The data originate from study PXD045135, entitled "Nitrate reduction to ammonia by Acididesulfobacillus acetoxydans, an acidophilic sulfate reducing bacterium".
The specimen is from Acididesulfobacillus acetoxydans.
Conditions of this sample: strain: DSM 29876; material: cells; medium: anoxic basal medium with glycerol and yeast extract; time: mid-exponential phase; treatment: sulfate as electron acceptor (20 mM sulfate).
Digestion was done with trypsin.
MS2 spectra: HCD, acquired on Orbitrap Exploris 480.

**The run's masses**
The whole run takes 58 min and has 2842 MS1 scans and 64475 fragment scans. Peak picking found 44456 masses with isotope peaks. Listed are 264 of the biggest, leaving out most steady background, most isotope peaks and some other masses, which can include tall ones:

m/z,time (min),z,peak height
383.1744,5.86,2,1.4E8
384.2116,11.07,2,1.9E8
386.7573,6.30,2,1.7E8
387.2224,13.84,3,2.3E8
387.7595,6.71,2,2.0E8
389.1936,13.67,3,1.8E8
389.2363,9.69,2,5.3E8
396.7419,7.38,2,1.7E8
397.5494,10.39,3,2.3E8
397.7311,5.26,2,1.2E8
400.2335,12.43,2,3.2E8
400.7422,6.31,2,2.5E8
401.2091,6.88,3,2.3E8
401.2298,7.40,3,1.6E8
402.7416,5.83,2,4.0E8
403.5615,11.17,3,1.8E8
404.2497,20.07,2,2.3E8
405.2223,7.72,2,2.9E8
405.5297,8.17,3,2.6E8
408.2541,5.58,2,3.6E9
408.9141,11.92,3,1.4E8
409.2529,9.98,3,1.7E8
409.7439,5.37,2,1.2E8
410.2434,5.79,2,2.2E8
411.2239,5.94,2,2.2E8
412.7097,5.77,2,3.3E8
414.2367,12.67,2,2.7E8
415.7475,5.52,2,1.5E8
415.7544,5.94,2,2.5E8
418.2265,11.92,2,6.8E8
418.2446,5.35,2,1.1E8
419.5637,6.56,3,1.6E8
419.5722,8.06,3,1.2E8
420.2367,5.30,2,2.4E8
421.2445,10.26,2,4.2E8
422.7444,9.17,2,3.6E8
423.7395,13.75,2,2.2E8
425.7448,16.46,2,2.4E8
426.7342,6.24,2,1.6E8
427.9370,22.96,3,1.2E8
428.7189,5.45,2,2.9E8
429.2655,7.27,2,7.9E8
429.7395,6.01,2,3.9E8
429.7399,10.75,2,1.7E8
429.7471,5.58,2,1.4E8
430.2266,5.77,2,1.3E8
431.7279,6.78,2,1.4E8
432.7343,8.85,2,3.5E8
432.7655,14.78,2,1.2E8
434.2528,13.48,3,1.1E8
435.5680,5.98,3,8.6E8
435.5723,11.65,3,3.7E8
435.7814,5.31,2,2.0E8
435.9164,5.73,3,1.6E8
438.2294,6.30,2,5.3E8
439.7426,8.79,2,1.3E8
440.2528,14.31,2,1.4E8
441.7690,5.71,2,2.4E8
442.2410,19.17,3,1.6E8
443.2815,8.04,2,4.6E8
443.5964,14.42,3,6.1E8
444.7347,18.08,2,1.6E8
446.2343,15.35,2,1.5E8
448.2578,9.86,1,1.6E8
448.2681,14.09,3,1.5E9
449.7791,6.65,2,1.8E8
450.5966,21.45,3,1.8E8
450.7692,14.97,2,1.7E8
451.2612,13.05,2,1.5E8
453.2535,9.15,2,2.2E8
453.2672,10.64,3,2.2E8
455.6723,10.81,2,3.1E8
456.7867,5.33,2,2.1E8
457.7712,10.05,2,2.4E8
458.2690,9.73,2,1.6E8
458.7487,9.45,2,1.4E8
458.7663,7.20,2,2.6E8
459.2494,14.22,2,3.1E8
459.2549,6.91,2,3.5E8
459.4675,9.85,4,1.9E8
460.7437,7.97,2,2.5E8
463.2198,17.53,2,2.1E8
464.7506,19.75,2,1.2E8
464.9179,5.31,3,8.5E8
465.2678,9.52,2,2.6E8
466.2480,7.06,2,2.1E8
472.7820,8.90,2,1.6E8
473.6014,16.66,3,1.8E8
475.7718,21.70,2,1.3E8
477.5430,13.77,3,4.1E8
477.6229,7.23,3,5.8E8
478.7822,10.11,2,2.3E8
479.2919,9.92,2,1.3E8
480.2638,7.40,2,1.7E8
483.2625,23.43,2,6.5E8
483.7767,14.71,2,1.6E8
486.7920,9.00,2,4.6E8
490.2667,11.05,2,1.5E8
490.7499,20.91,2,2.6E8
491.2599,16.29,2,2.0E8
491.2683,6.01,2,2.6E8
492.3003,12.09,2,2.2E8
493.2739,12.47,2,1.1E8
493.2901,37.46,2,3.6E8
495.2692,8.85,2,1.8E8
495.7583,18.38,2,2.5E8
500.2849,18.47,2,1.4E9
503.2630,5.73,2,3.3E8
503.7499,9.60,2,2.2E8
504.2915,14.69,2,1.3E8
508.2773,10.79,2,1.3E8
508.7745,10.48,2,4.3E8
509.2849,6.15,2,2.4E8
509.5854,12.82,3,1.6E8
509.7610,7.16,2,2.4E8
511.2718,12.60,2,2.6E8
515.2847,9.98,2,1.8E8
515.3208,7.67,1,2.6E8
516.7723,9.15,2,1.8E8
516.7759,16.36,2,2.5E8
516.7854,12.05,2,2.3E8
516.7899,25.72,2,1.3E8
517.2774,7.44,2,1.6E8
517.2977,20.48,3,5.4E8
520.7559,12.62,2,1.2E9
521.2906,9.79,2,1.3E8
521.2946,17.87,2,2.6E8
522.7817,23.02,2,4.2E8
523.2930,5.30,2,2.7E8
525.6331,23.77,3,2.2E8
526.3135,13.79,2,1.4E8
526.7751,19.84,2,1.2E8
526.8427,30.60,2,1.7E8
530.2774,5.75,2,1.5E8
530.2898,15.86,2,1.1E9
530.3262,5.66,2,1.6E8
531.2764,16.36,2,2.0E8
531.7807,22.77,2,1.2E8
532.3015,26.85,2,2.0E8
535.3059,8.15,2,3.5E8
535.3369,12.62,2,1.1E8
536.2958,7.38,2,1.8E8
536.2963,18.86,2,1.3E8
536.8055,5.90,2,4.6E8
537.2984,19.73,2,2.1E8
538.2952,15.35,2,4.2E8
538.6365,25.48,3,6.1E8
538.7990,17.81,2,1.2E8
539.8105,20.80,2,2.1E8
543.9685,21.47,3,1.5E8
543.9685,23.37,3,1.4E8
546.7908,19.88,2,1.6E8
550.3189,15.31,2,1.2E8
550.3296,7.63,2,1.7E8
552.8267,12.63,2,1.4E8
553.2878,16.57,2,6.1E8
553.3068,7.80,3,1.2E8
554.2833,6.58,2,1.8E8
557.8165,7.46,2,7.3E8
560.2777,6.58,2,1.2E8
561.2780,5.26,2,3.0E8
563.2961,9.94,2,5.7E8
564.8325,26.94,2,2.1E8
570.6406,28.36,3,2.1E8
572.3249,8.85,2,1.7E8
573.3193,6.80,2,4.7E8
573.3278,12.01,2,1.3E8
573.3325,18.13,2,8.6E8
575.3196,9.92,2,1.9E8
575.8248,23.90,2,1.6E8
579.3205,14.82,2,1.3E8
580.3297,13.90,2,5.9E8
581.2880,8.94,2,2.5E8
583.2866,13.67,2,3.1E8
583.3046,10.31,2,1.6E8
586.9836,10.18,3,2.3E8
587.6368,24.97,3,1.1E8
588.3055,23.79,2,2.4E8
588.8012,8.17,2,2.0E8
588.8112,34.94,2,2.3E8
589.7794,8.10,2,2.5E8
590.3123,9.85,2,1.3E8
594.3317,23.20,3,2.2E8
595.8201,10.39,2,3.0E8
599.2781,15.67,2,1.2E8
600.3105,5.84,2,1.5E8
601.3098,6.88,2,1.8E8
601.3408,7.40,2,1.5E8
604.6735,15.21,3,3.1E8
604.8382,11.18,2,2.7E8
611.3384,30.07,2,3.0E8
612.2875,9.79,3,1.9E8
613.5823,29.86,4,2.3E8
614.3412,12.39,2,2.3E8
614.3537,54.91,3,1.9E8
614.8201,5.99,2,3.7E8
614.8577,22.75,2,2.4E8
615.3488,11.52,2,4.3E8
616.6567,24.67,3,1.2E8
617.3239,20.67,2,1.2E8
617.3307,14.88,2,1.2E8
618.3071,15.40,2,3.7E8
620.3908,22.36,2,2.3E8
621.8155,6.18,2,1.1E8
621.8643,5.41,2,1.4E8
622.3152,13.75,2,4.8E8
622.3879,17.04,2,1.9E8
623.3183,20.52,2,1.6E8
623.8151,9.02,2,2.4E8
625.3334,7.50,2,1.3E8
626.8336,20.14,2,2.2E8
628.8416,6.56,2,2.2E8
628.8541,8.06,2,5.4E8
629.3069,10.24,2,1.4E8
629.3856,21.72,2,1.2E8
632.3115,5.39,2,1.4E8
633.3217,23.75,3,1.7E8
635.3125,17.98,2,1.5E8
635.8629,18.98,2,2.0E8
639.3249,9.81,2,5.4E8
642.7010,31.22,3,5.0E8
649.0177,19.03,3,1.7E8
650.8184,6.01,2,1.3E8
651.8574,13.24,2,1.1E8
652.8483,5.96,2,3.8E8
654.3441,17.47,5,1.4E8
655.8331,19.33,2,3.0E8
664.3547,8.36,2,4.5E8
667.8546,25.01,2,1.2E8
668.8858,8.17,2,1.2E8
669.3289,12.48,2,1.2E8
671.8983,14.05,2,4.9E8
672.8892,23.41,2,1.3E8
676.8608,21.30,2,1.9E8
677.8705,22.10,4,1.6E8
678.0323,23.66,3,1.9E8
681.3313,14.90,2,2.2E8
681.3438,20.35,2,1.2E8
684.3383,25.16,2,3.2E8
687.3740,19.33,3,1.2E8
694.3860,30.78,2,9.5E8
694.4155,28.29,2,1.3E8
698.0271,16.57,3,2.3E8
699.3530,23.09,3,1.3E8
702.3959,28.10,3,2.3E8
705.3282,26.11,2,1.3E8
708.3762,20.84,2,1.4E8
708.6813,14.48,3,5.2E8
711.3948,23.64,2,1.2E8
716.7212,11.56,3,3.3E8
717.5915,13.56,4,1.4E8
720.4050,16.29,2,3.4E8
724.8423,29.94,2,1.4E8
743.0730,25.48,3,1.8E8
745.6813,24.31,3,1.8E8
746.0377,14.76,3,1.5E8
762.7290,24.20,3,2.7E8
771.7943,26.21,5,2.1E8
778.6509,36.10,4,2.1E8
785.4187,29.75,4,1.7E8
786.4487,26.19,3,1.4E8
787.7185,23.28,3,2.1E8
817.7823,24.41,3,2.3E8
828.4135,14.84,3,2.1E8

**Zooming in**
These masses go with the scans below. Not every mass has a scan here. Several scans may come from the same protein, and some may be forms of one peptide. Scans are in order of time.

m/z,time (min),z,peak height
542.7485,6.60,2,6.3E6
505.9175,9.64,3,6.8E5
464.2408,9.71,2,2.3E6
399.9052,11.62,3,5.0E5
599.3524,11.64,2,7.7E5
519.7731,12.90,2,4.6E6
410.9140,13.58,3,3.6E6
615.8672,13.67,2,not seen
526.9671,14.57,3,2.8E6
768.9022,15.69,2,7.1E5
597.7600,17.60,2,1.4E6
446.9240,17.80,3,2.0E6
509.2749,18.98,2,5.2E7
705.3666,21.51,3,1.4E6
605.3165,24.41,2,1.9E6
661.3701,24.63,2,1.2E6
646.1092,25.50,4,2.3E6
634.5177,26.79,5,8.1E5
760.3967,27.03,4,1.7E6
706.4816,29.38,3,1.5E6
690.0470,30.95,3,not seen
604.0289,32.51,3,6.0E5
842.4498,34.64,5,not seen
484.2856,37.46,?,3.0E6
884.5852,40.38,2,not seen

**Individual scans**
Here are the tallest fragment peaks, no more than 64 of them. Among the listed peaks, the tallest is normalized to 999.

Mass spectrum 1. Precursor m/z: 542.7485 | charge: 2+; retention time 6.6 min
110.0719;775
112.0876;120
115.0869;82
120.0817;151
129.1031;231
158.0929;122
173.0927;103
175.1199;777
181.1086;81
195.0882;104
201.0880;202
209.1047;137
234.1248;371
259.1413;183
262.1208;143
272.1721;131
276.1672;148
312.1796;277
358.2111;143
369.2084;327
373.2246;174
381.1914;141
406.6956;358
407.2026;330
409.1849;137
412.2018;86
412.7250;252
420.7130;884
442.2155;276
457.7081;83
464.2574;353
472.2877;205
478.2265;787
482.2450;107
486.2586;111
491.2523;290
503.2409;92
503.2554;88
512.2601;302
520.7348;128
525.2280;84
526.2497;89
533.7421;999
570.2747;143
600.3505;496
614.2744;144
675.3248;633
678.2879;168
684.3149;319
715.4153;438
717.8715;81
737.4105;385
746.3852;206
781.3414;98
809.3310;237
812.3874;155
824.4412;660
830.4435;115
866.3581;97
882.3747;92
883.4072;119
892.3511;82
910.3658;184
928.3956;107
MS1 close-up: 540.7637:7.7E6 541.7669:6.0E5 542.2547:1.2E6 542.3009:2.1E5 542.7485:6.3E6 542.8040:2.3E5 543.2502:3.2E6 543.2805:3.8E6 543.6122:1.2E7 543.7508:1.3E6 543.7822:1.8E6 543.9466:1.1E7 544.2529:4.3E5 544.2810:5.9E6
Candidates, best first:
1) EDRNYMTR (confidence 99%)
Protein: ATP-dependent zinc metalloprotease FtsH (ftsH, A0A8S0W6J9)
What each peak is: 533.7421 [prec-H2O++], 420.7130 [y6++], 478.2265 [y7++], 175.1199 [y1], 407.2026 [y3], 684.3149 [y5], 809.3310 [b6], 910.3658 [b7], 259.1413 [y2-NH3], 678.2879 [b5], 276.1672 [y2], 570.2747 [y4], 158.0929 [y1-NH3], 112.0876 [imm. R-NH3], 412.2018 [y6-NH3++], 892.3511 [b7-H2O]

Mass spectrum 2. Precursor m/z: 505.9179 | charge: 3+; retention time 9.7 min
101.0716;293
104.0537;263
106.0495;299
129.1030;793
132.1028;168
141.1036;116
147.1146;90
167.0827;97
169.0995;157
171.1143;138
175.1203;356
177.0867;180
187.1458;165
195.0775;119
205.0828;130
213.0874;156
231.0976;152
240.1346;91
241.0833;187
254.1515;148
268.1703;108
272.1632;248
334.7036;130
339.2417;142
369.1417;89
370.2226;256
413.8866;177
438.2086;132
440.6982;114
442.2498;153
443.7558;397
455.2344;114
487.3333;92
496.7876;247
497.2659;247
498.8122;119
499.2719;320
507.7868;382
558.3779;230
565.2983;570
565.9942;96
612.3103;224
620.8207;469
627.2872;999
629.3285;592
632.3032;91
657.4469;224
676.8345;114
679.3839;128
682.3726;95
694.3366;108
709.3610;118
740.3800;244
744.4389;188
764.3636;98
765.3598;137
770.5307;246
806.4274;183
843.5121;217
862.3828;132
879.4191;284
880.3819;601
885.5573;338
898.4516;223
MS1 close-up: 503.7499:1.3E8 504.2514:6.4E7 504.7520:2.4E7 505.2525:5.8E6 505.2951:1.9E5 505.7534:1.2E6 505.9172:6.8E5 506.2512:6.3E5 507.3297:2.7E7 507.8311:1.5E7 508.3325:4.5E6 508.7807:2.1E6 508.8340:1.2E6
Candidates, best first:
1) EEQDQFALRSHR (confidence 99%)
Protein: Acetyl-CoA acetyltransferase (DEACI_1115, A0A8S0WEZ2)
What each peak is: 629.3285 [y10++], 565.2983 [y9++], 620.8207 [y10-NH3++], 443.7558 [y7++], 507.7868 [y8++], 175.1203 [y1], 499.2719 [y8-NH3++], 101.0716 [imm. Q], 370.2226 [y6++], 241.0833 [b2-H2O], 231.0976 [a2], 334.7036 [y5++], 369.1417 [b3-H2O]

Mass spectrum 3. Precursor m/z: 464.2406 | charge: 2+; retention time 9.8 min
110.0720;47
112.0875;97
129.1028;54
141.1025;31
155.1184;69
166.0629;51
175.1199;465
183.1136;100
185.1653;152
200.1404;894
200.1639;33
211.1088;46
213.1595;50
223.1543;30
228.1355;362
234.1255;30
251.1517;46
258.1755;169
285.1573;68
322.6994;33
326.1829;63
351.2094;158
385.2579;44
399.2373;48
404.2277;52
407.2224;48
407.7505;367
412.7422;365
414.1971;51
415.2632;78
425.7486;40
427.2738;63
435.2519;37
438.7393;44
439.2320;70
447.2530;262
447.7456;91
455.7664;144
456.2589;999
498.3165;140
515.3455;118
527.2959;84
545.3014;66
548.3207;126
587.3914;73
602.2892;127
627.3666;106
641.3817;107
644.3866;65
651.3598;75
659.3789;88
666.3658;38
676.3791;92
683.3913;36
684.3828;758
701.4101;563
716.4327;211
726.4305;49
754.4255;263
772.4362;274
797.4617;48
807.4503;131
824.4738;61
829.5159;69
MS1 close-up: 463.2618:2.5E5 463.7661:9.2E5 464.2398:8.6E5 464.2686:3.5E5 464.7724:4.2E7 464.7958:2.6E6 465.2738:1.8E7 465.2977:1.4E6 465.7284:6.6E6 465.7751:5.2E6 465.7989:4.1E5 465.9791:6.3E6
Candidates, best first: unassigned
Part of the spectrum fits: NLGEALRR, charge 2, m/z 464.77; its peaks: 175.1199 [y1], 228.1355 [b2], 285.1573 [b3], 414.1971 [b4], 644.3866 [y5], 701.4101 [y6], 754.4255 [b7]

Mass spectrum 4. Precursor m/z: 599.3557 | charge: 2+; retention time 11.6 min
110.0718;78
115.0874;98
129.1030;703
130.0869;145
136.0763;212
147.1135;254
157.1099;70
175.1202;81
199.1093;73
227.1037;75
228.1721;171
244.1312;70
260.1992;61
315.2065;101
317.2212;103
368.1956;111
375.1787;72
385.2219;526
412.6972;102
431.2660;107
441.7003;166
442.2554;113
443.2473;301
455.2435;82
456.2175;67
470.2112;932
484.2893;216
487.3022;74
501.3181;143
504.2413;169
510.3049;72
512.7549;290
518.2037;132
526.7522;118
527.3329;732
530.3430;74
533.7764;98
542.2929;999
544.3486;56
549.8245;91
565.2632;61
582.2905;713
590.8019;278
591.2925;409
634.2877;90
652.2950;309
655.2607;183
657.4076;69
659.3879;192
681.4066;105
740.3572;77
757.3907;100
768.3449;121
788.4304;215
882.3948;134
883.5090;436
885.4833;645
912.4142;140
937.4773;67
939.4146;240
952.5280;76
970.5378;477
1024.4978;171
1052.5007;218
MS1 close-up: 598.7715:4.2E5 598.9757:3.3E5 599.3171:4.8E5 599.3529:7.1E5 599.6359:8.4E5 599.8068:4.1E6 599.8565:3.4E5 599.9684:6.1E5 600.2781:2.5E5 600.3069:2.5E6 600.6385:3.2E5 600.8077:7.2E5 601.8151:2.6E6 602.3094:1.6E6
Candidates, best first:
1) VKSPEAVAQLR (confidence 90%)
Protein: Methionyl-tRNA formyltransferase (fmt, A0A8S0X0T5)
What each peak is: 385.2219 [y7-NH3++], 970.5378 [y9], 883.5090 [y8], 228.1721 [b2], 442.2554 [y8++], 315.2065 [b3], 549.8245 [y10++], 175.1202 [y1], 952.5280 [y9-H2O], 487.3022 [y4], 157.1099 [y1-H2O], 657.4076 [y6]
Likely co-fragmented peptide: DMRDHLNGIK, charge 2, m/z 599.81; its peaks: 147.1135 [y1], 260.1992 [y2], 317.2212 [y3], 431.2660 [y4], 518.2037 [b4], 544.3486 [y5], 681.4066 [y6], 882.3948 [b7], 939.4146 [b8], 1052.5007 [b9]

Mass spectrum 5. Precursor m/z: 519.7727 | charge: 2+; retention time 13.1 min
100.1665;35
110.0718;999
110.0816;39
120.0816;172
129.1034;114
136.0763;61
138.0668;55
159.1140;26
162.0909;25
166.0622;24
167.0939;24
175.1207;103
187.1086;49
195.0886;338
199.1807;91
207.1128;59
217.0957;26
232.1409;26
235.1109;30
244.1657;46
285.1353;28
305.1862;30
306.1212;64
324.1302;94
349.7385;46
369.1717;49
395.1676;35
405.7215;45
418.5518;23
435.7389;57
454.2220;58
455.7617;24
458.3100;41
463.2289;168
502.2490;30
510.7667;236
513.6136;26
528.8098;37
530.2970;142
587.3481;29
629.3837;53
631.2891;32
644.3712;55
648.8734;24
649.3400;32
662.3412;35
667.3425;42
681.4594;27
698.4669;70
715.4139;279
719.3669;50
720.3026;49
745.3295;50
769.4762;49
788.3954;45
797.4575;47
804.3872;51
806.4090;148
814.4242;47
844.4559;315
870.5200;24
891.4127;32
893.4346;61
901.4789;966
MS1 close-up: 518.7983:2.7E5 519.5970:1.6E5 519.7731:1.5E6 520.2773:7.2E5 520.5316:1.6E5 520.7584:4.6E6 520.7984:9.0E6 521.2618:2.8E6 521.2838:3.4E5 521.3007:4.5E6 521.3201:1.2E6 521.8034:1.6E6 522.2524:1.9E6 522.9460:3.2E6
Candidates, best first:
1) HGEAGERLGL (confidence 99%)
Protein: Methionyl-tRNA formyltransferase (fmt, A0A8S0X0T5)
What each peak is: 110.0718 [imm. H], 901.4789 [y9], 195.0886 [b2], 844.4559 [y8], 715.4139 [y7], 510.7667 [prec-H2O++], 324.1302 [b3], 306.1212 [b3-H2O], 454.2220 [b9++], 644.3712 [y6], 369.1717 [b7++], 720.3026 [b7-NH3], 458.3100 [y4], 395.1676 [b4], 587.3481 [y5], 167.0939 [a2]

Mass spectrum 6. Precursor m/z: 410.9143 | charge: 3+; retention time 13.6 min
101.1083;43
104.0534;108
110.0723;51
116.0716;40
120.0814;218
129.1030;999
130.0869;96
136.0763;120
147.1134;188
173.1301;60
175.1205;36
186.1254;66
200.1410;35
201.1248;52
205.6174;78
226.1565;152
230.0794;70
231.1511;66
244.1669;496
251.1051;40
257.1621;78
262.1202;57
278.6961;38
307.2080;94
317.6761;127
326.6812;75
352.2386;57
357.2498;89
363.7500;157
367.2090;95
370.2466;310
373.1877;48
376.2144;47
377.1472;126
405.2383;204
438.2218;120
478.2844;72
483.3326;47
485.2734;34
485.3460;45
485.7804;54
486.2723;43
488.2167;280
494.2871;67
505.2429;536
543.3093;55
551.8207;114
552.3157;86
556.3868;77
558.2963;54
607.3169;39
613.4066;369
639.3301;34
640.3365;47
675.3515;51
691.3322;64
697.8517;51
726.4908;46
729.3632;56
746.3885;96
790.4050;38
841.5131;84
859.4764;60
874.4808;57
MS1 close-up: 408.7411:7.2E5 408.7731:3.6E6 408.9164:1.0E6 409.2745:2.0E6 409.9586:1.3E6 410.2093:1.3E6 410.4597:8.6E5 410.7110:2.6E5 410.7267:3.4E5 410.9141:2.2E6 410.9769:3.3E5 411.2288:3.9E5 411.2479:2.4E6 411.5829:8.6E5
Candidates, best first:
1) KFNDLGAKIPK (confidence 99%)
Protein: ATP-dependent zinc metalloprotease FtsH (ftsH, A0A8S0W6J9)
What each peak is: 129.1030 [y1-H2O], 505.2429 [b4], 244.1669 [y2], 613.4066 [y6], 370.2466 [LGAK internal], 488.2167 [b4-NH3], 120.0814 [imm. F], 405.2383 [prec-NH3+++], 147.1134 [y1], 363.7500 [y7++], 226.1565 [y2-H2O], 377.1472 [FND internal], 551.8207 [y10++], 746.3885 [b7], 130.0869 [y1-NH3], 307.2080 [y6++], 357.2498 [y3], 841.5131 [y8], 257.1621 [GAK internal], 556.3868 [y5], 478.2844 [y9++], 230.0794 [ND internal], 494.2871 [b9++], 262.1202 [FN internal], 874.4808 [b8], 729.3632 [b7-NH3], 543.3093 [y10-NH3++], 485.7804 [b9-NH3++], 675.3515 [b6], 373.1877 [b3-NH3], 726.4908 [y7], 485.3460 [y4], 101.1083 [a1], 278.6961 [y5++], 200.1410 [AK internal]

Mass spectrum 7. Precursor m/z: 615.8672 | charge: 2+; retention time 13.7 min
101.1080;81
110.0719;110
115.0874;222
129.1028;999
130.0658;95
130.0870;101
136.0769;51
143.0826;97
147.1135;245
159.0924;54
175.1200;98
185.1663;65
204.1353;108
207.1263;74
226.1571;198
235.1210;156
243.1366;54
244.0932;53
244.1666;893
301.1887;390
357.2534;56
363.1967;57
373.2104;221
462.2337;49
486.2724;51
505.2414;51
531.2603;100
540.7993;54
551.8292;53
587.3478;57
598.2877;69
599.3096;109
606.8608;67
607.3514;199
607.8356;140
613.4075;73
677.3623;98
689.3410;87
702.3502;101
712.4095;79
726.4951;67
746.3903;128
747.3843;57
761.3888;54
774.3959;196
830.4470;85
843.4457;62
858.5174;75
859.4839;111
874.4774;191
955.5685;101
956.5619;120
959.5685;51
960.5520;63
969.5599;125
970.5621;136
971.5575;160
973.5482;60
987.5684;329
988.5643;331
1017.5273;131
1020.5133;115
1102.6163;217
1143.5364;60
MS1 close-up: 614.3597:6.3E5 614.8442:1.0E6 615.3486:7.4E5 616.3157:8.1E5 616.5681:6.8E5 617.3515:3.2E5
The same neutral mass as scan 6, at another charge and at about the same time. The peaks in common include scan 6's b7, b8, y1, y2, y3, y6, y7 and y10++.
Candidates, best first:
1) KFNDLGAKIPK (confidence 99%)
Protein: ATP-dependent zinc metalloprotease FtsH (ftsH, A0A8S0W6J9)
What each peak is: 129.1028 [y1-H2O], 244.1666 [y2], 988.5643 [b9 iso1], 987.5684 [b9], 147.1135 [y1], 1102.6163 [y10], 607.3514 [prec-NH3++], 226.1571 [y2-H2O], 874.4774 [b8], 971.5575 [b9-H2O iso2], 970.5621 [b9-H2O iso1], 746.3903 [b7], 969.5599 [b9-H2O], 955.5685 [y9], 130.0870 [y1-NH3], 101.1080 [a1], 613.4075 [y6], 726.4951 [y7], 606.8608 [prec-H2O++], 357.2534 [y3], 551.8292 [y10++], 505.2414 [b4], 959.5685 [a9]

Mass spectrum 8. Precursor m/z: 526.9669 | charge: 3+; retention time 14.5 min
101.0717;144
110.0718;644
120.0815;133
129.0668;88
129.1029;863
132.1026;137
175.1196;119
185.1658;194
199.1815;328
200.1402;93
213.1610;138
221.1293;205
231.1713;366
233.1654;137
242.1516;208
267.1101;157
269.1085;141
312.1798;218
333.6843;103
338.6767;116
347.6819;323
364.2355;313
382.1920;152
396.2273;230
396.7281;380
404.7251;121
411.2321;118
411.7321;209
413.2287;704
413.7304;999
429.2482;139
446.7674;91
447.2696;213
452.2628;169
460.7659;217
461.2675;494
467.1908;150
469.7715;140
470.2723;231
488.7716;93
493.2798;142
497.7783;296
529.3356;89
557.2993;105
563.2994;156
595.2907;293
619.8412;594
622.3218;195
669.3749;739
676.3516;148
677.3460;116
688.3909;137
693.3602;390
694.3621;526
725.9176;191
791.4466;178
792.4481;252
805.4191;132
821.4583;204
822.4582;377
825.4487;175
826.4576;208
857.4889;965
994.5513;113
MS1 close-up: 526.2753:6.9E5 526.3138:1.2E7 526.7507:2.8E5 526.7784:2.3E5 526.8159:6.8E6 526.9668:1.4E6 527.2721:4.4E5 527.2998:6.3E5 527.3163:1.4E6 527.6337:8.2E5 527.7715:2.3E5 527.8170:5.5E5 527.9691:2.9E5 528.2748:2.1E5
Candidates, best first:
1) GAIVLMHPKENTLR (confidence 99%)
Protein: Glycoside hydrolase/deacetylase, beta/alpha-barrel (DEACI_0966, A0A8S0X0E3)
What each peak is: 857.4889 [y7], 669.3749 [y11++], 110.0718 [imm. H], 619.8412 [y10++], 497.7783 [y8++], 242.1516 [b3], 725.9176 [y12++], 563.2994 [y9++], 382.1920 [LMH internal], 101.0717 [a2], 429.2482 [y7++], 175.1196 [y1], 994.5513 [y8], 488.7716 [y8-H2O++], 129.0668 [b2]
Likely co-fragmented peptide: LLHEEAKVL, charge 2, m/z 526.31; its peaks: 132.1026 [y1], 231.1713 [y2], 364.2355 [b3], 493.2798 [b4], 622.3218 [b5], 688.3909 [y6], 693.3602 [b6], 821.4583 [b7], 825.4487 [y7]

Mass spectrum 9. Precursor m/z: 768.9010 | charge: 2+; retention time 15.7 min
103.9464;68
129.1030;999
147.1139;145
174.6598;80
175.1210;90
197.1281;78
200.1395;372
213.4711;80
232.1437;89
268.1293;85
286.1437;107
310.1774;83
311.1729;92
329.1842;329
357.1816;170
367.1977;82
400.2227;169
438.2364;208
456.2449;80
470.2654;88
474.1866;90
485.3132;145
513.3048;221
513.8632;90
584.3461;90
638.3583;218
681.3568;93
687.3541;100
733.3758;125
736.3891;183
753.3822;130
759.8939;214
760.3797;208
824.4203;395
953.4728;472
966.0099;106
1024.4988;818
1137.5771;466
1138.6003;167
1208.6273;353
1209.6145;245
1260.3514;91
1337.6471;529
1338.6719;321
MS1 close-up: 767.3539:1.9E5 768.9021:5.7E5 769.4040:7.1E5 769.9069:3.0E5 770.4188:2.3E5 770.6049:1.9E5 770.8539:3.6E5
Candidates, best first:
1) AKEALAEADTVAGYK (confidence 99%)
Protein: Cobalt-precorrin-3B C(17)-methyltransferase (DEACI_2577, A0A8S0XC25)
What each peak is: 129.1030 [y1-H2O], 1024.4988 [y10], 1337.6471 [y13], 953.4728 [y9], 1137.5771 [y11], 824.4203 [y8], 200.1395 [b2], 1208.6273 [y12], 329.1842 [b3], 1209.6145 [b13-H2O], 513.3048 [b5], 638.3583 [y6], 759.8939 [prec-H2O++], 760.3797 [prec-NH3++], 438.2364 [y4], 400.2227 [b4], 147.1139 [y1], 485.3132 [a5], 753.3822 [y7], 733.3758 [y14++], 311.1729 [b3-H2O], 584.3461 [b6], 310.1774 [y2], 367.1977 [y3]

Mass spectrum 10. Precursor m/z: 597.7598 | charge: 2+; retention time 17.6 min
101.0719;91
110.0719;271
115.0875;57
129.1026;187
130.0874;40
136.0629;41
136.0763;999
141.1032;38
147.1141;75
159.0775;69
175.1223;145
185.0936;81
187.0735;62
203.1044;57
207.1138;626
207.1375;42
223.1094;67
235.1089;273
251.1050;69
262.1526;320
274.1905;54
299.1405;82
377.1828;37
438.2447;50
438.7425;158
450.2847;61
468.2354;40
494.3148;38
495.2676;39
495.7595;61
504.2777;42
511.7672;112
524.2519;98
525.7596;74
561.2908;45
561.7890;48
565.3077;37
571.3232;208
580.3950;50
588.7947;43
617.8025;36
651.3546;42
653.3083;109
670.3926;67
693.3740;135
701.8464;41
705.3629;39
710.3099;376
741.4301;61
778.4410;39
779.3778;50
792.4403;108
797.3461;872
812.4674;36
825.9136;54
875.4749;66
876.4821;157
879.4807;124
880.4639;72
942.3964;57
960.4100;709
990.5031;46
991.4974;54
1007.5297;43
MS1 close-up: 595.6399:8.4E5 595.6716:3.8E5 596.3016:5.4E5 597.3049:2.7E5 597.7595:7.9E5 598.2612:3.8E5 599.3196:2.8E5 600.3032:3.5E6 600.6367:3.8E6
Candidates, best first:
1) AYYSGEFDSR (confidence 99%)
Protein: D-glucuronyl C5-epimerase domain protein (DEACI_0252, A0A8S0XAA2)
What each peak is: 136.0763 [imm. Y], 797.3461 [y7], 960.4100 [y8], 207.1138 [a2], 710.3099 [y6], 262.1526 [y2], 235.1089 [b2], 175.1223 [y1], 524.2519 [y4], 159.0775 [GE-CO internal], 251.1050 [YS internal], 223.1094 [YS-CO internal], 187.0735 [GE internal], 942.3964 [y8-H2O], 377.1828 [y3]

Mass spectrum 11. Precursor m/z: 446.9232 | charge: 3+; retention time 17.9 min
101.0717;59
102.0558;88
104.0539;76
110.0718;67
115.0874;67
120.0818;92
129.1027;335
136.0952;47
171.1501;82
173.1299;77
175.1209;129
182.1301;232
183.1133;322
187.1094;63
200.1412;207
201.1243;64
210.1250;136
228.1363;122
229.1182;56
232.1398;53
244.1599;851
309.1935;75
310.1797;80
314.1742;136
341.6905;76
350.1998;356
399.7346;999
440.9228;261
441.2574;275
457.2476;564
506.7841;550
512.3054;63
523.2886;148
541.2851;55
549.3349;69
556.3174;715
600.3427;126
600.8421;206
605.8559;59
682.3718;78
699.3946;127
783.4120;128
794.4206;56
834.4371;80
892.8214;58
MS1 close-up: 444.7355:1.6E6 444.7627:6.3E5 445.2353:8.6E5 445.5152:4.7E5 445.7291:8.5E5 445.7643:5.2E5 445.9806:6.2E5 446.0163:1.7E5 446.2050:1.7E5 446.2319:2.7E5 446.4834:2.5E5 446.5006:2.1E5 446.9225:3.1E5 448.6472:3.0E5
Candidates, best first:
1) QVVVDVPDVRGR (confidence 99%)
Protein: ATP-dependent zinc metalloprotease FtsH (ftsH, A0A8S0W6J9)
What each peak is: 399.7346 [y7++], 244.1599 [y4++], 556.3174 [y10++], 457.2476 [y8++], 506.7841 [y9++], 350.1998 [y6++], 441.2574 [prec-H2O+++ iso1], 440.9228 [prec-H2O+++], 200.1412 [a2], 523.2886 [b5-H2O], 314.1742 [VVD internal], 210.1250 [b2-H2O], 175.1209 [y1], 699.3946 [y6], 228.1363 [b2], 310.1797 [b3-NH3], 834.4371 [b8-H2O], 682.3718 [y6-NH3], 341.6905 [y6-NH3++], 309.1935 [b3-H2O], 605.8559 [y11++], 101.0717 [a1], 232.1398 [y2]

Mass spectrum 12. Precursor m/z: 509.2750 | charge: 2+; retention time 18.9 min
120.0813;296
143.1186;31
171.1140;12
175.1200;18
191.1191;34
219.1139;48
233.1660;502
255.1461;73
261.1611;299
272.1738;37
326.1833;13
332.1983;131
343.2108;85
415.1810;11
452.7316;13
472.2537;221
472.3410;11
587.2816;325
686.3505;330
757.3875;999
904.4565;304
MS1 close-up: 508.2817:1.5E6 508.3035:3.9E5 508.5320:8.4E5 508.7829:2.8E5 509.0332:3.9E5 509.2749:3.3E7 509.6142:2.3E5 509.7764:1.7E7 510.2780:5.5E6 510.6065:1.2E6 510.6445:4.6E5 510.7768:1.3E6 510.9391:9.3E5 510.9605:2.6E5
Candidates, best first:
1) IFAVDEAPR (confidence 99%)
Protein: Acetyl-CoA acetyltransferase (DEACI_1115, A0A8S0WEZ2)
What each peak is: 757.3875 [y7], 233.1660 [a2], 686.3505 [y6], 587.2816 [y5], 904.4565 [y8], 261.1611 [b2], 120.0813 [imm. F], 472.2537 [y4], 332.1983 [b3], 343.2108 [y3], 255.1461 [y2-NH3], 219.1139 [FA internal], 272.1738 [y2], 191.1191 [FA-CO internal], 143.1186 [AV-CO internal], 175.1200 [y1], 326.1833 [y3-NH3], 452.7316 [y8++], 171.1140 [AV internal]

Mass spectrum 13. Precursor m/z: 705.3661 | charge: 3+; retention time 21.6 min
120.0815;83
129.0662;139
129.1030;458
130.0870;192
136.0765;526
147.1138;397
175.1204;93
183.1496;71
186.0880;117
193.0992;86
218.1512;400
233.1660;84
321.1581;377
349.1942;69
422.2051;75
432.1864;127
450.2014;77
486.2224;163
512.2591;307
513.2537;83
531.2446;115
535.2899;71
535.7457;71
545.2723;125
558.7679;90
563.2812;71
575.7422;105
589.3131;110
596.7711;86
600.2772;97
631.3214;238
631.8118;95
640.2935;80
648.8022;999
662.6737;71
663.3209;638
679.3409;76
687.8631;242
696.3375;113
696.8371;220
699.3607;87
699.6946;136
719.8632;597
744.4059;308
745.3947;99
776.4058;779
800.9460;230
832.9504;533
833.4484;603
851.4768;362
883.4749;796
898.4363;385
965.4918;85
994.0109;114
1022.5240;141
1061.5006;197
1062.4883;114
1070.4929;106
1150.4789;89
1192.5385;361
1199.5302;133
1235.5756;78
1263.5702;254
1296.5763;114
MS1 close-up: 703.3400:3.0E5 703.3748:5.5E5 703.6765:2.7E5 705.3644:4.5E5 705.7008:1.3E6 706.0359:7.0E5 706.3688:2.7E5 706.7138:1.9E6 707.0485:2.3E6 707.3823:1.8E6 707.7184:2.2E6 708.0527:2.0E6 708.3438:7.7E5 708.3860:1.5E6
Candidates, best first:
1) AGGYTLLLPKEDRNYM[+15.9949]TR (confidence 99%)
Protein: ATP-dependent zinc metalloprotease FtsH (ftsH, A0A8S0W6J9)
What each peak is: 883.4749 [y14++], 776.4058 [y12++], 663.3209 [y10++], 833.4484 [y13++ iso1], 719.8632 [y11++], 832.9504 [y13++], 136.0765 [imm. Y], 851.4768 [y14-CH4SO++], 744.4059 [y12-CH4SO++], 687.8631 [y11-CH4SO++], 631.3214 [y10-CH4SO++], 800.9460 [y13-CH4SO++], 486.2224 [y7++], 129.0662 [b2], 699.6946 [prec-NH3+++], 432.1864 [b5-H2O], 545.2723 [b6-H2O], 186.0880 [b3], 175.1204 [y1], 699.3607 [prec-H2O+++], 450.2014 [b5], 422.2051 [a5], 563.2812 [b6], 535.2899 [a6]

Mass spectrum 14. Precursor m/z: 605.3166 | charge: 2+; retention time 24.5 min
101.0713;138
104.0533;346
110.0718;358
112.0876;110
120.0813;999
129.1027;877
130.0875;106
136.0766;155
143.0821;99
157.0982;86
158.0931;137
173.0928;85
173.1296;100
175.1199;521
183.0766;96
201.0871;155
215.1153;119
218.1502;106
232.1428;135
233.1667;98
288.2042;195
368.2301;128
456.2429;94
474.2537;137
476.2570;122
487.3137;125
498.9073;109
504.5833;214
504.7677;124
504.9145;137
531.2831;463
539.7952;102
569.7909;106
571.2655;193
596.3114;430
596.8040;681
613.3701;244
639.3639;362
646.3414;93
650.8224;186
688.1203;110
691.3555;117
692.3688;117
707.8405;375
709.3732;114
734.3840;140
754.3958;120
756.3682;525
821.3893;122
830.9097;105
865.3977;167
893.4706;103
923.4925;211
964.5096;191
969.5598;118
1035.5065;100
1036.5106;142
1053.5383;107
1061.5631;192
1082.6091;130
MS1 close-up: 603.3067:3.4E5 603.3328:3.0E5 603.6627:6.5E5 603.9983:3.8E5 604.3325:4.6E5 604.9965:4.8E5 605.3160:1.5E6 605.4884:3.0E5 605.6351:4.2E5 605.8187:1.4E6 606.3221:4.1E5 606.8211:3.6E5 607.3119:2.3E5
Candidates, best first:
1) MPARDFFLGR (confidence 99%)
Protein: Methionyl-tRNA formyltransferase (fmt, A0A8S0X0T5)
What each peak is: 120.0813 [imm. F], 596.8040 [prec-NH3++], 175.1199 [y1], 531.2831 [y9-NH3++], 596.3114 [prec-H2O++], 639.3639 [y5], 104.0533 [imm. M], 571.2655 [b5], 1061.5631 [y9-NH3], 964.5096 [y8-NH3], 865.3977 [b7], 158.0931 [y1-NH3], 232.1428 [y2], 754.3958 [y6], 215.1153 [y2-NH3], 112.0876 [imm. R-NH3], 893.4706 [y7-NH3], 539.7952 [y9++], 1035.5065 [b9], 456.2429 [b4]

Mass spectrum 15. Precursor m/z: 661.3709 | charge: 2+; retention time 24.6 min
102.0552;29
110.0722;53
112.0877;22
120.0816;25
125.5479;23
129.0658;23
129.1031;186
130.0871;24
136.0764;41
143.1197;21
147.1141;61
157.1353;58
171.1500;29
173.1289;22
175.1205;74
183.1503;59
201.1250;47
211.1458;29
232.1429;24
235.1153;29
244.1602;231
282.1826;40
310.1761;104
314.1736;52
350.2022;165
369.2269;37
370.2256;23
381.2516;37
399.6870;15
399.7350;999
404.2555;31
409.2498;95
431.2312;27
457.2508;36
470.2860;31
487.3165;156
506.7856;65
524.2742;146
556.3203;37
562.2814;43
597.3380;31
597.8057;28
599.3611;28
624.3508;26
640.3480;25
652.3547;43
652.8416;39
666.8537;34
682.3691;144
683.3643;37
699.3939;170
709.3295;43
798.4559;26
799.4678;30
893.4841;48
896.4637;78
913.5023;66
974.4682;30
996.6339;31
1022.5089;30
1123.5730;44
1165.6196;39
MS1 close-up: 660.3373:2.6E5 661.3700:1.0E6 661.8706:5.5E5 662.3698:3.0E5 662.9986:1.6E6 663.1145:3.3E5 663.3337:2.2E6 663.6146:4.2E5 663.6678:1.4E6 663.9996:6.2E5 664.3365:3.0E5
Against scan 11, this peptide measures about 17.02 Da lighter. The peaks in common include scan 11's y1, y2, y6, y6++, y7++, y8++, y9++ and y10++.
Candidates, best first:
1) [-17.0265]-QVVVDVPDVRGR (confidence 99%)
Protein: ATP-dependent zinc metalloprotease FtsH (ftsH, A0A8S0W6J9)
What each peak is: 399.7350 [y7++], 699.3939 [y6], 350.2022 [y6++], 487.3165 [y4], 524.2742 [b5], 682.3691 [y6-NH3], 310.1761 [b3], 409.2498 [b4], 896.4637 [y8-NH3], 175.1205 [y1], 913.5023 [y8], 506.7856 [y9++], 314.1736 [VVD internal], 652.3547 [prec-H2O++], 282.1826 [a3], 381.2516 [a4], 556.3203 [y10++], 457.2508 [y8++], 470.2860 [y4-NH3], 597.3380 [y11-NH3++], 798.4559 [y7], 232.1429 [y2], 112.0877 [imm. R-NH3]

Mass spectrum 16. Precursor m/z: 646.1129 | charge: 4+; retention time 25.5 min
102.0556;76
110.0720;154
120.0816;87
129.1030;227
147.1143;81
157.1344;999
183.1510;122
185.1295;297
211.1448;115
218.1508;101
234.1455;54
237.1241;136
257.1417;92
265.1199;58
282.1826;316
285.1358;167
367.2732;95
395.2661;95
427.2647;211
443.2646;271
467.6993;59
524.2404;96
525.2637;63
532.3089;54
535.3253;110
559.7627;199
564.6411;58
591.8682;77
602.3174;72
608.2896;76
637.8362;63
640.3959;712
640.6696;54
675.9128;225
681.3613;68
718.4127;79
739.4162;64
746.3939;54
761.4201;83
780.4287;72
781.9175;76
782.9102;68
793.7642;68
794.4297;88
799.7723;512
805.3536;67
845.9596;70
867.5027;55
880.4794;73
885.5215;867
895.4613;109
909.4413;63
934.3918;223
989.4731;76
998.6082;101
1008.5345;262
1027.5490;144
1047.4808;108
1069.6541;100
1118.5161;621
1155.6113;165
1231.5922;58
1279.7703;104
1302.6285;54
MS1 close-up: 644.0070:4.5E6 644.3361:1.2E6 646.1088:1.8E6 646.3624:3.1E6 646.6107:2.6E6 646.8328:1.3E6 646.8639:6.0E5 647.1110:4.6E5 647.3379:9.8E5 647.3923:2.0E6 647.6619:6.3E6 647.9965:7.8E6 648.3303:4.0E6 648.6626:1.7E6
Candidates, best first:
1) AIDEGRFAEEIAPLAIPQKKGEAK (confidence 99%)
Protein: Acetyl-CoA acetyltransferase (DEACI_1115, A0A8S0WEZ2)
What each peak is: 157.1344 [a2], 885.5215 [y8], 640.3959 [y12++], 1118.5161 [b10], 799.7723 [y22+++], 282.1826 [IAP internal], 185.1295 [b2], 443.2646 [y8++], 129.1030 [y1-H2O], 675.9128 [y13++], 427.2647 [y12+++], 559.7627 [b10++], 183.1510 [PL-CO internal], 211.1448 [PL internal], 535.3253 [y10++], 1279.7703 [y12], 218.1508 [y2], 998.6082 [y9], 1069.6541 [y10], 395.2661 [IAPL internal], 120.0816 [imm. F], 761.4201 [y21+++], 147.1143 [y1], 718.4127 [y20+++], 591.8682 [y11++], 989.4731 [b9], 102.0556 [imm. E], 1231.5922 [b11], 867.5027 [y8-H2O], 532.3089 [y5], 1302.6285 [b12]
Likely co-fragmented peptide: HFLDVGVGSFSK, charge 2, m/z 646.84; its peaks: 234.1455 [y2], 285.1358 [b2], 681.3613 [y7], 780.4287 [y8], 895.4613 [y9], 1155.6113 [y11]

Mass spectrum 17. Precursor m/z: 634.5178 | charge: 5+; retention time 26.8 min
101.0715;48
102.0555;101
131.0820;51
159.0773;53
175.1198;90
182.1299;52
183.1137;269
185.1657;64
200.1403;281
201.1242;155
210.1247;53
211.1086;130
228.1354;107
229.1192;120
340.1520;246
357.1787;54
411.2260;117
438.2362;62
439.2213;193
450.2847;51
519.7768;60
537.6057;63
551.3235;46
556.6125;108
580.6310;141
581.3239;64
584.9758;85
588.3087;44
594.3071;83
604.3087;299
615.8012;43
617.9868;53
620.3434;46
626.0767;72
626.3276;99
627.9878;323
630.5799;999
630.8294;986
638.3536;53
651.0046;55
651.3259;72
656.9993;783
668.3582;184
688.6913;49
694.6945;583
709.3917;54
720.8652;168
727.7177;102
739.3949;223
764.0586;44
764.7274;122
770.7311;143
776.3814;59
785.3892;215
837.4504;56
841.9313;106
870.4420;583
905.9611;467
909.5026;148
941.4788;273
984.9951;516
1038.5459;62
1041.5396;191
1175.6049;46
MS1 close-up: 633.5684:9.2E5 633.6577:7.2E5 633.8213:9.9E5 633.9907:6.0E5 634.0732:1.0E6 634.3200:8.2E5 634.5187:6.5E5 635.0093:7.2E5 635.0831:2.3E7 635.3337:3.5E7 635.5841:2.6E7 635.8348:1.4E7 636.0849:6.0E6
Candidates, best first: none found
Part of the spectrum fits: QVEVLSAAGLEHQHEGLASMFKR, charge 4, m/z 635.08; its peaks: 175.1198 [y1], 228.1354 [b2], 357.1787 [b3], 450.2847 [y3], 581.3239 [y4], 668.3582 [y5], 739.3949 [y6], 909.5026 [y8], 1038.5459 [y9], 1175.6049 [y10]

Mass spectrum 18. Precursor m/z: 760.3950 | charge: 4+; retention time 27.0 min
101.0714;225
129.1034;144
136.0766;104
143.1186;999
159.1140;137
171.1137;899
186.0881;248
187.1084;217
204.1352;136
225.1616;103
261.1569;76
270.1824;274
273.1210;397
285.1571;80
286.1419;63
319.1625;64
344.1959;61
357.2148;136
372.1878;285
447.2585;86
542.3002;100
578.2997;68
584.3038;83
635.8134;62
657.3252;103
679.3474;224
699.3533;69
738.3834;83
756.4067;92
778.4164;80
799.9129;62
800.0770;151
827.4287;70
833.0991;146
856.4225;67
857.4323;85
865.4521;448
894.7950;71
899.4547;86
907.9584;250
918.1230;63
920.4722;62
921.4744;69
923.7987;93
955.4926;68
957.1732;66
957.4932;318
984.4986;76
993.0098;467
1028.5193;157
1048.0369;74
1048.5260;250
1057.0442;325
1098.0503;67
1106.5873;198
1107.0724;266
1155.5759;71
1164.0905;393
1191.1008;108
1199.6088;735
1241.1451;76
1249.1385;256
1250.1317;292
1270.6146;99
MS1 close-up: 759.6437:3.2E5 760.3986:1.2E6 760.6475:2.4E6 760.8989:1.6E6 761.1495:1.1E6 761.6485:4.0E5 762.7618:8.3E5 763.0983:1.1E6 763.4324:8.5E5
Candidates, best first:
1) AVVSGQVADVQAVTDKTVNQYSVTMKDGK (confidence 99%)
Protein: ATP-dependent zinc metalloprotease FtsH (ftsH, A0A8S0W6J9)
What each peak is: 143.1186 [a2], 171.1137 [b2], 1199.6088 [y22++], 993.0098 [y18++], 865.4521 [y8], 273.1210 [SGQ internal], 1164.0905 [y21++], 1057.0442 [y19++], 957.4932 [y17++], 372.1878 [VSGQ internal], 270.1824 [b3], 1249.1385 [y23++], 1048.5260 [y19-NH3++], 907.9584 [y16++], 186.0881 [GQ internal], 101.0714 [imm. Q], 679.3474 [y6], 187.1084 [y2-NH3], 1106.5873 [y20++], 1028.5193 [y9], 800.0770 [y22+++], 833.0991 [y23+++], 129.1034 [y1-H2O], 204.1352 [y2], 357.2148 [b4], 1191.1008 [y22-NH3++], 136.0766 [imm. Y], 542.3002 [b6], 1270.6146 [y11], 923.7987 [y26+++], 899.4547 [y16-NH3++], 447.2585 [y4], 857.4323 [y15++], 285.1571 [GQV internal], 778.4164 [y7], 984.4986 [y18-NH3++], 1048.0369 [y19-H2O++], 894.7950 [y25+++], 1155.5759 [y21-NH3++], 827.4287 [b9], 578.2997 [y5], 1098.0503 [y20-NH3++], 319.1625 [y3], 286.1419 [VAD internal], 799.9129 [y14++], 635.8134 [y11++]

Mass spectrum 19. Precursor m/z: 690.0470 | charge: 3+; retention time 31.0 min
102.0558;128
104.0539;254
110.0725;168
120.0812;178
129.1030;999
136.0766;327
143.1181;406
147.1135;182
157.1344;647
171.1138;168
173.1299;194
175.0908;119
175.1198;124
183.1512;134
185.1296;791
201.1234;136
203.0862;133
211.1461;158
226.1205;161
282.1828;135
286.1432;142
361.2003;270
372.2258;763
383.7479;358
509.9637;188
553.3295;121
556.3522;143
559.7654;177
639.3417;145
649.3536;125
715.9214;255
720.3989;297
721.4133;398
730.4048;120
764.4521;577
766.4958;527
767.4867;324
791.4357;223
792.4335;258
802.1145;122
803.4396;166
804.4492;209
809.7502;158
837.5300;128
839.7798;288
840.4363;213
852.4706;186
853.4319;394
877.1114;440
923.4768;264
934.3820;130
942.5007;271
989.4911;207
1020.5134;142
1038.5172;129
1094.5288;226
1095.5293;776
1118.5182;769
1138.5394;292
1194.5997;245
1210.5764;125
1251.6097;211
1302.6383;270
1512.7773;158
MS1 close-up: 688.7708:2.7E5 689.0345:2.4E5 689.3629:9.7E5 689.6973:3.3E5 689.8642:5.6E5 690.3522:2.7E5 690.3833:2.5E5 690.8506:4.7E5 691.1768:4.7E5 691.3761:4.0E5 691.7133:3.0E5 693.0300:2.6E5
Against scan 16, this peptide measures about 513.30 Da lighter. Recurring here: that scan's b2, b10, b10++, b12 and y1. Moved by the same mass, divided by the ion's charge: scan 16's y8 to 372.2258 (y3 here), y10 to 556.3522 (y5 here), y12++ to 383.7479 (y7++ here).
Candidates, best first:
1) AIDEGRFAEEIAPLAIPQK (confidence 90%)
Protein: Acetyl-CoA acetyltransferase (DEACI_1115, A0A8S0WEZ2)
What each peak is: 129.1030 [y1-H2O], 185.1296 [b2], 1118.5182 [b10], 372.2258 [y3], 157.1344 [a2], 766.4958 [y7], 383.7479 [y7++], 942.5007 [y17++], 1302.6383 [b12], 361.2003 [GRF internal], 840.4363 [b16-NH3++], 147.1135 [y1], 120.0812 [imm. F], 559.7654 [b10++], 1512.7773 [b14], 556.3522 [y5], 282.1828 [IAP internal], 837.5300 [y8], 102.0558 [imm. E]

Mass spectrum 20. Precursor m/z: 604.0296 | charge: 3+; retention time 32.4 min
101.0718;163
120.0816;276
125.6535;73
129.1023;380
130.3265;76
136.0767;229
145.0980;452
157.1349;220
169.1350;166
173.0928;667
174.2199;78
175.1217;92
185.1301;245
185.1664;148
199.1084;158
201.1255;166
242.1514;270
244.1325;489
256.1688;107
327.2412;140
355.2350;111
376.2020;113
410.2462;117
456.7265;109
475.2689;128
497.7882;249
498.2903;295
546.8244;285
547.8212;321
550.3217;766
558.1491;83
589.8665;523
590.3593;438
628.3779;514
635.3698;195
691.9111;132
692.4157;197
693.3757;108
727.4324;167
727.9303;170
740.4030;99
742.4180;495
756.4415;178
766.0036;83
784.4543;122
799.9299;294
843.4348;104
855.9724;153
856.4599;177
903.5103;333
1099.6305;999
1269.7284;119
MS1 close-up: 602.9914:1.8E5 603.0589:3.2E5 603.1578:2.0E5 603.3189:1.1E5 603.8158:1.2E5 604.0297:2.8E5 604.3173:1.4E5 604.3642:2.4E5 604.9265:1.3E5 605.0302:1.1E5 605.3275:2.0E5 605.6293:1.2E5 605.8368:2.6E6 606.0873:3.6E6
Candidates, best first:
1) TAALALGLPVFQPERVK (confidence 99%)
Protein: Methionyl-tRNA formyltransferase (fmt, A0A8S0X0T5)
What each peak is: 1099.6305 [y9], 550.3217 [y9++], 173.0928 [b2], 628.3779 [y5], 244.1325 [b3], 145.0980 [a2], 129.1023 [y1-H2O], 903.5103 [y7], 120.0816 [imm. F], 242.1514 [ALG internal], 185.1301 [AL internal], 157.1349 [AL-CO internal], 692.4157 [y12++ iso1], 635.3698 [y11++], 756.4415 [y6], 727.9303 [y13++ iso1], 727.4324 [y13++], 101.0718 [imm. Q], 691.9111 [y12++], 1269.7284 [y11], 410.2462 [b5-H2O], 355.2350 [LALG internal], 256.1688 [AAL internal]

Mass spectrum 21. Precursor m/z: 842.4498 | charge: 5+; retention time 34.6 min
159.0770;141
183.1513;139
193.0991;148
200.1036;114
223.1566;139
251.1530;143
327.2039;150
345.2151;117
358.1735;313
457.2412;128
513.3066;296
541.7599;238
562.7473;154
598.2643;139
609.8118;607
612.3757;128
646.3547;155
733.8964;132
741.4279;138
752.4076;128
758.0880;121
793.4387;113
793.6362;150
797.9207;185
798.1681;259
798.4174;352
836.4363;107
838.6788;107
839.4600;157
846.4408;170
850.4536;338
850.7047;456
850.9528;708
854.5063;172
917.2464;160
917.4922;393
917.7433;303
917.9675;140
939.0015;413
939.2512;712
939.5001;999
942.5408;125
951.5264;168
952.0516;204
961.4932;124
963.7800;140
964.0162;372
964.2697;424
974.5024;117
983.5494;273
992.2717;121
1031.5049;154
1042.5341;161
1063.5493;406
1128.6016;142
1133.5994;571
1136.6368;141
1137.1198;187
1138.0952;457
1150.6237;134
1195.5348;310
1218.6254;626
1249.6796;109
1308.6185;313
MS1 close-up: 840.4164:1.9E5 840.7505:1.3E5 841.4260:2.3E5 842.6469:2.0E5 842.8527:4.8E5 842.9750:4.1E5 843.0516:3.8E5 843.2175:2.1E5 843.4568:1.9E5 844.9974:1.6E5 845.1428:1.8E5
Candidates, best first: no confident match

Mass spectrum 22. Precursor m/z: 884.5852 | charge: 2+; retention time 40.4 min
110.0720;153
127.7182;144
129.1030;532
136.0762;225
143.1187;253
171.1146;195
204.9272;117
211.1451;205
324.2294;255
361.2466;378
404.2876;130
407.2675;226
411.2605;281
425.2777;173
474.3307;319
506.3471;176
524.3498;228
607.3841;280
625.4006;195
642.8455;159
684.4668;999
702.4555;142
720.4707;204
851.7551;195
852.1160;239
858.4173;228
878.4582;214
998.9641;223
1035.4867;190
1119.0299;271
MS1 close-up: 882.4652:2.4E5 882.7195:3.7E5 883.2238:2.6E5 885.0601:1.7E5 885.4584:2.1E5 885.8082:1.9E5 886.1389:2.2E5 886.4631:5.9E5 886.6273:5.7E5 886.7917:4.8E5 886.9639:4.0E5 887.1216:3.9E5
Candidates, best first: unassigned

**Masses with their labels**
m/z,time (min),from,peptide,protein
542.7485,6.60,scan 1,EDRNYMTR,ftsH
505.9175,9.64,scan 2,EEQDQFALRSHR,Acetyl-CoA acetyltransferase (A0A8S0WEZ2)
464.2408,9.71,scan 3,not assigned,-
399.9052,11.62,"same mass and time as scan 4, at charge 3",VKSPEAVAQLR,fmt
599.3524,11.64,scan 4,VKSPEAVAQLR,fmt
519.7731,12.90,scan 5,HGEAGERLGL,fmt
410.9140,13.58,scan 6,KFNDLGAKIPK,ftsH
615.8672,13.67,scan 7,KFNDLGAKIPK,ftsH
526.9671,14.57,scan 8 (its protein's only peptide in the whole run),GAIVLMHPKENTLR,"Glycoside hydrolase/deacetylase, beta/alpha-barrel (A0A8S0X0E3) (rests on one peptide)"
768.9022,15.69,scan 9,AKEALAEADTVAGYK,Cobalt-precorrin-3B C(17)-methyltransferase (A0A8S0XC25)
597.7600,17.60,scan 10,AYYSGEFDSR,D-glucuronyl C5-epimerase domain protein (A0A8S0XAA2)
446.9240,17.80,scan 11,QVVVDVPDVRGR,ftsH
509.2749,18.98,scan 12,IFAVDEAPR,Acetyl-CoA acetyltransferase (A0A8S0WEZ2)
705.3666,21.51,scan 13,AGGYTLLLPKEDRNYM[+15.9949]TR,ftsH
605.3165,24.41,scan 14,MPARDFFLGR,fmt
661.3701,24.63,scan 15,[-17.0265]-QVVVDVPDVRGR,ftsH
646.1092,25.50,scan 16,AIDEGRFAEEIAPLAIPQKKGEAK,Acetyl-CoA acetyltransferase (A0A8S0WEZ2)
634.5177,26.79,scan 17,not assigned,-
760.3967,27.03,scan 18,AVVSGQVADVQAVTDKTVNQYSVTMKDGK,ftsH
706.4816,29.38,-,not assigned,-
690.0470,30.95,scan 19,AIDEGRFAEEIAPLAIPQK,Acetyl-CoA acetyltransferase (A0A8S0WEZ2)
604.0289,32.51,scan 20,TAALALGLPVFQPERVK,fmt
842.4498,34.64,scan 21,not assigned,-
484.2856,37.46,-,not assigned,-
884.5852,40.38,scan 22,not assigned,-

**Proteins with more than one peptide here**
- Scans 1, 6, 7, 11, 13, 15 and 18: 5 peptides of ATP-dependent zinc metalloprotease FtsH (ftsH, A0A8S0W6J9). These scans cover residues 42-70, 181-191, 321-332 and 447-464 of its 658 residues.
- Scans 2, 12, 16 and 19: 4 peptides of Acetyl-CoA acetyltransferase (DEACI_1115, A0A8S0WEZ2). These scans cover residues 173-184 and 189-221 of its 395 residues.
- Scans 4, 5, 14 and 20: 4 peptides of Methionyl-tRNA formyltransferase (fmt, A0A8S0X0T5). These scans cover residues 50-75 and 362-381 of its 381 residues.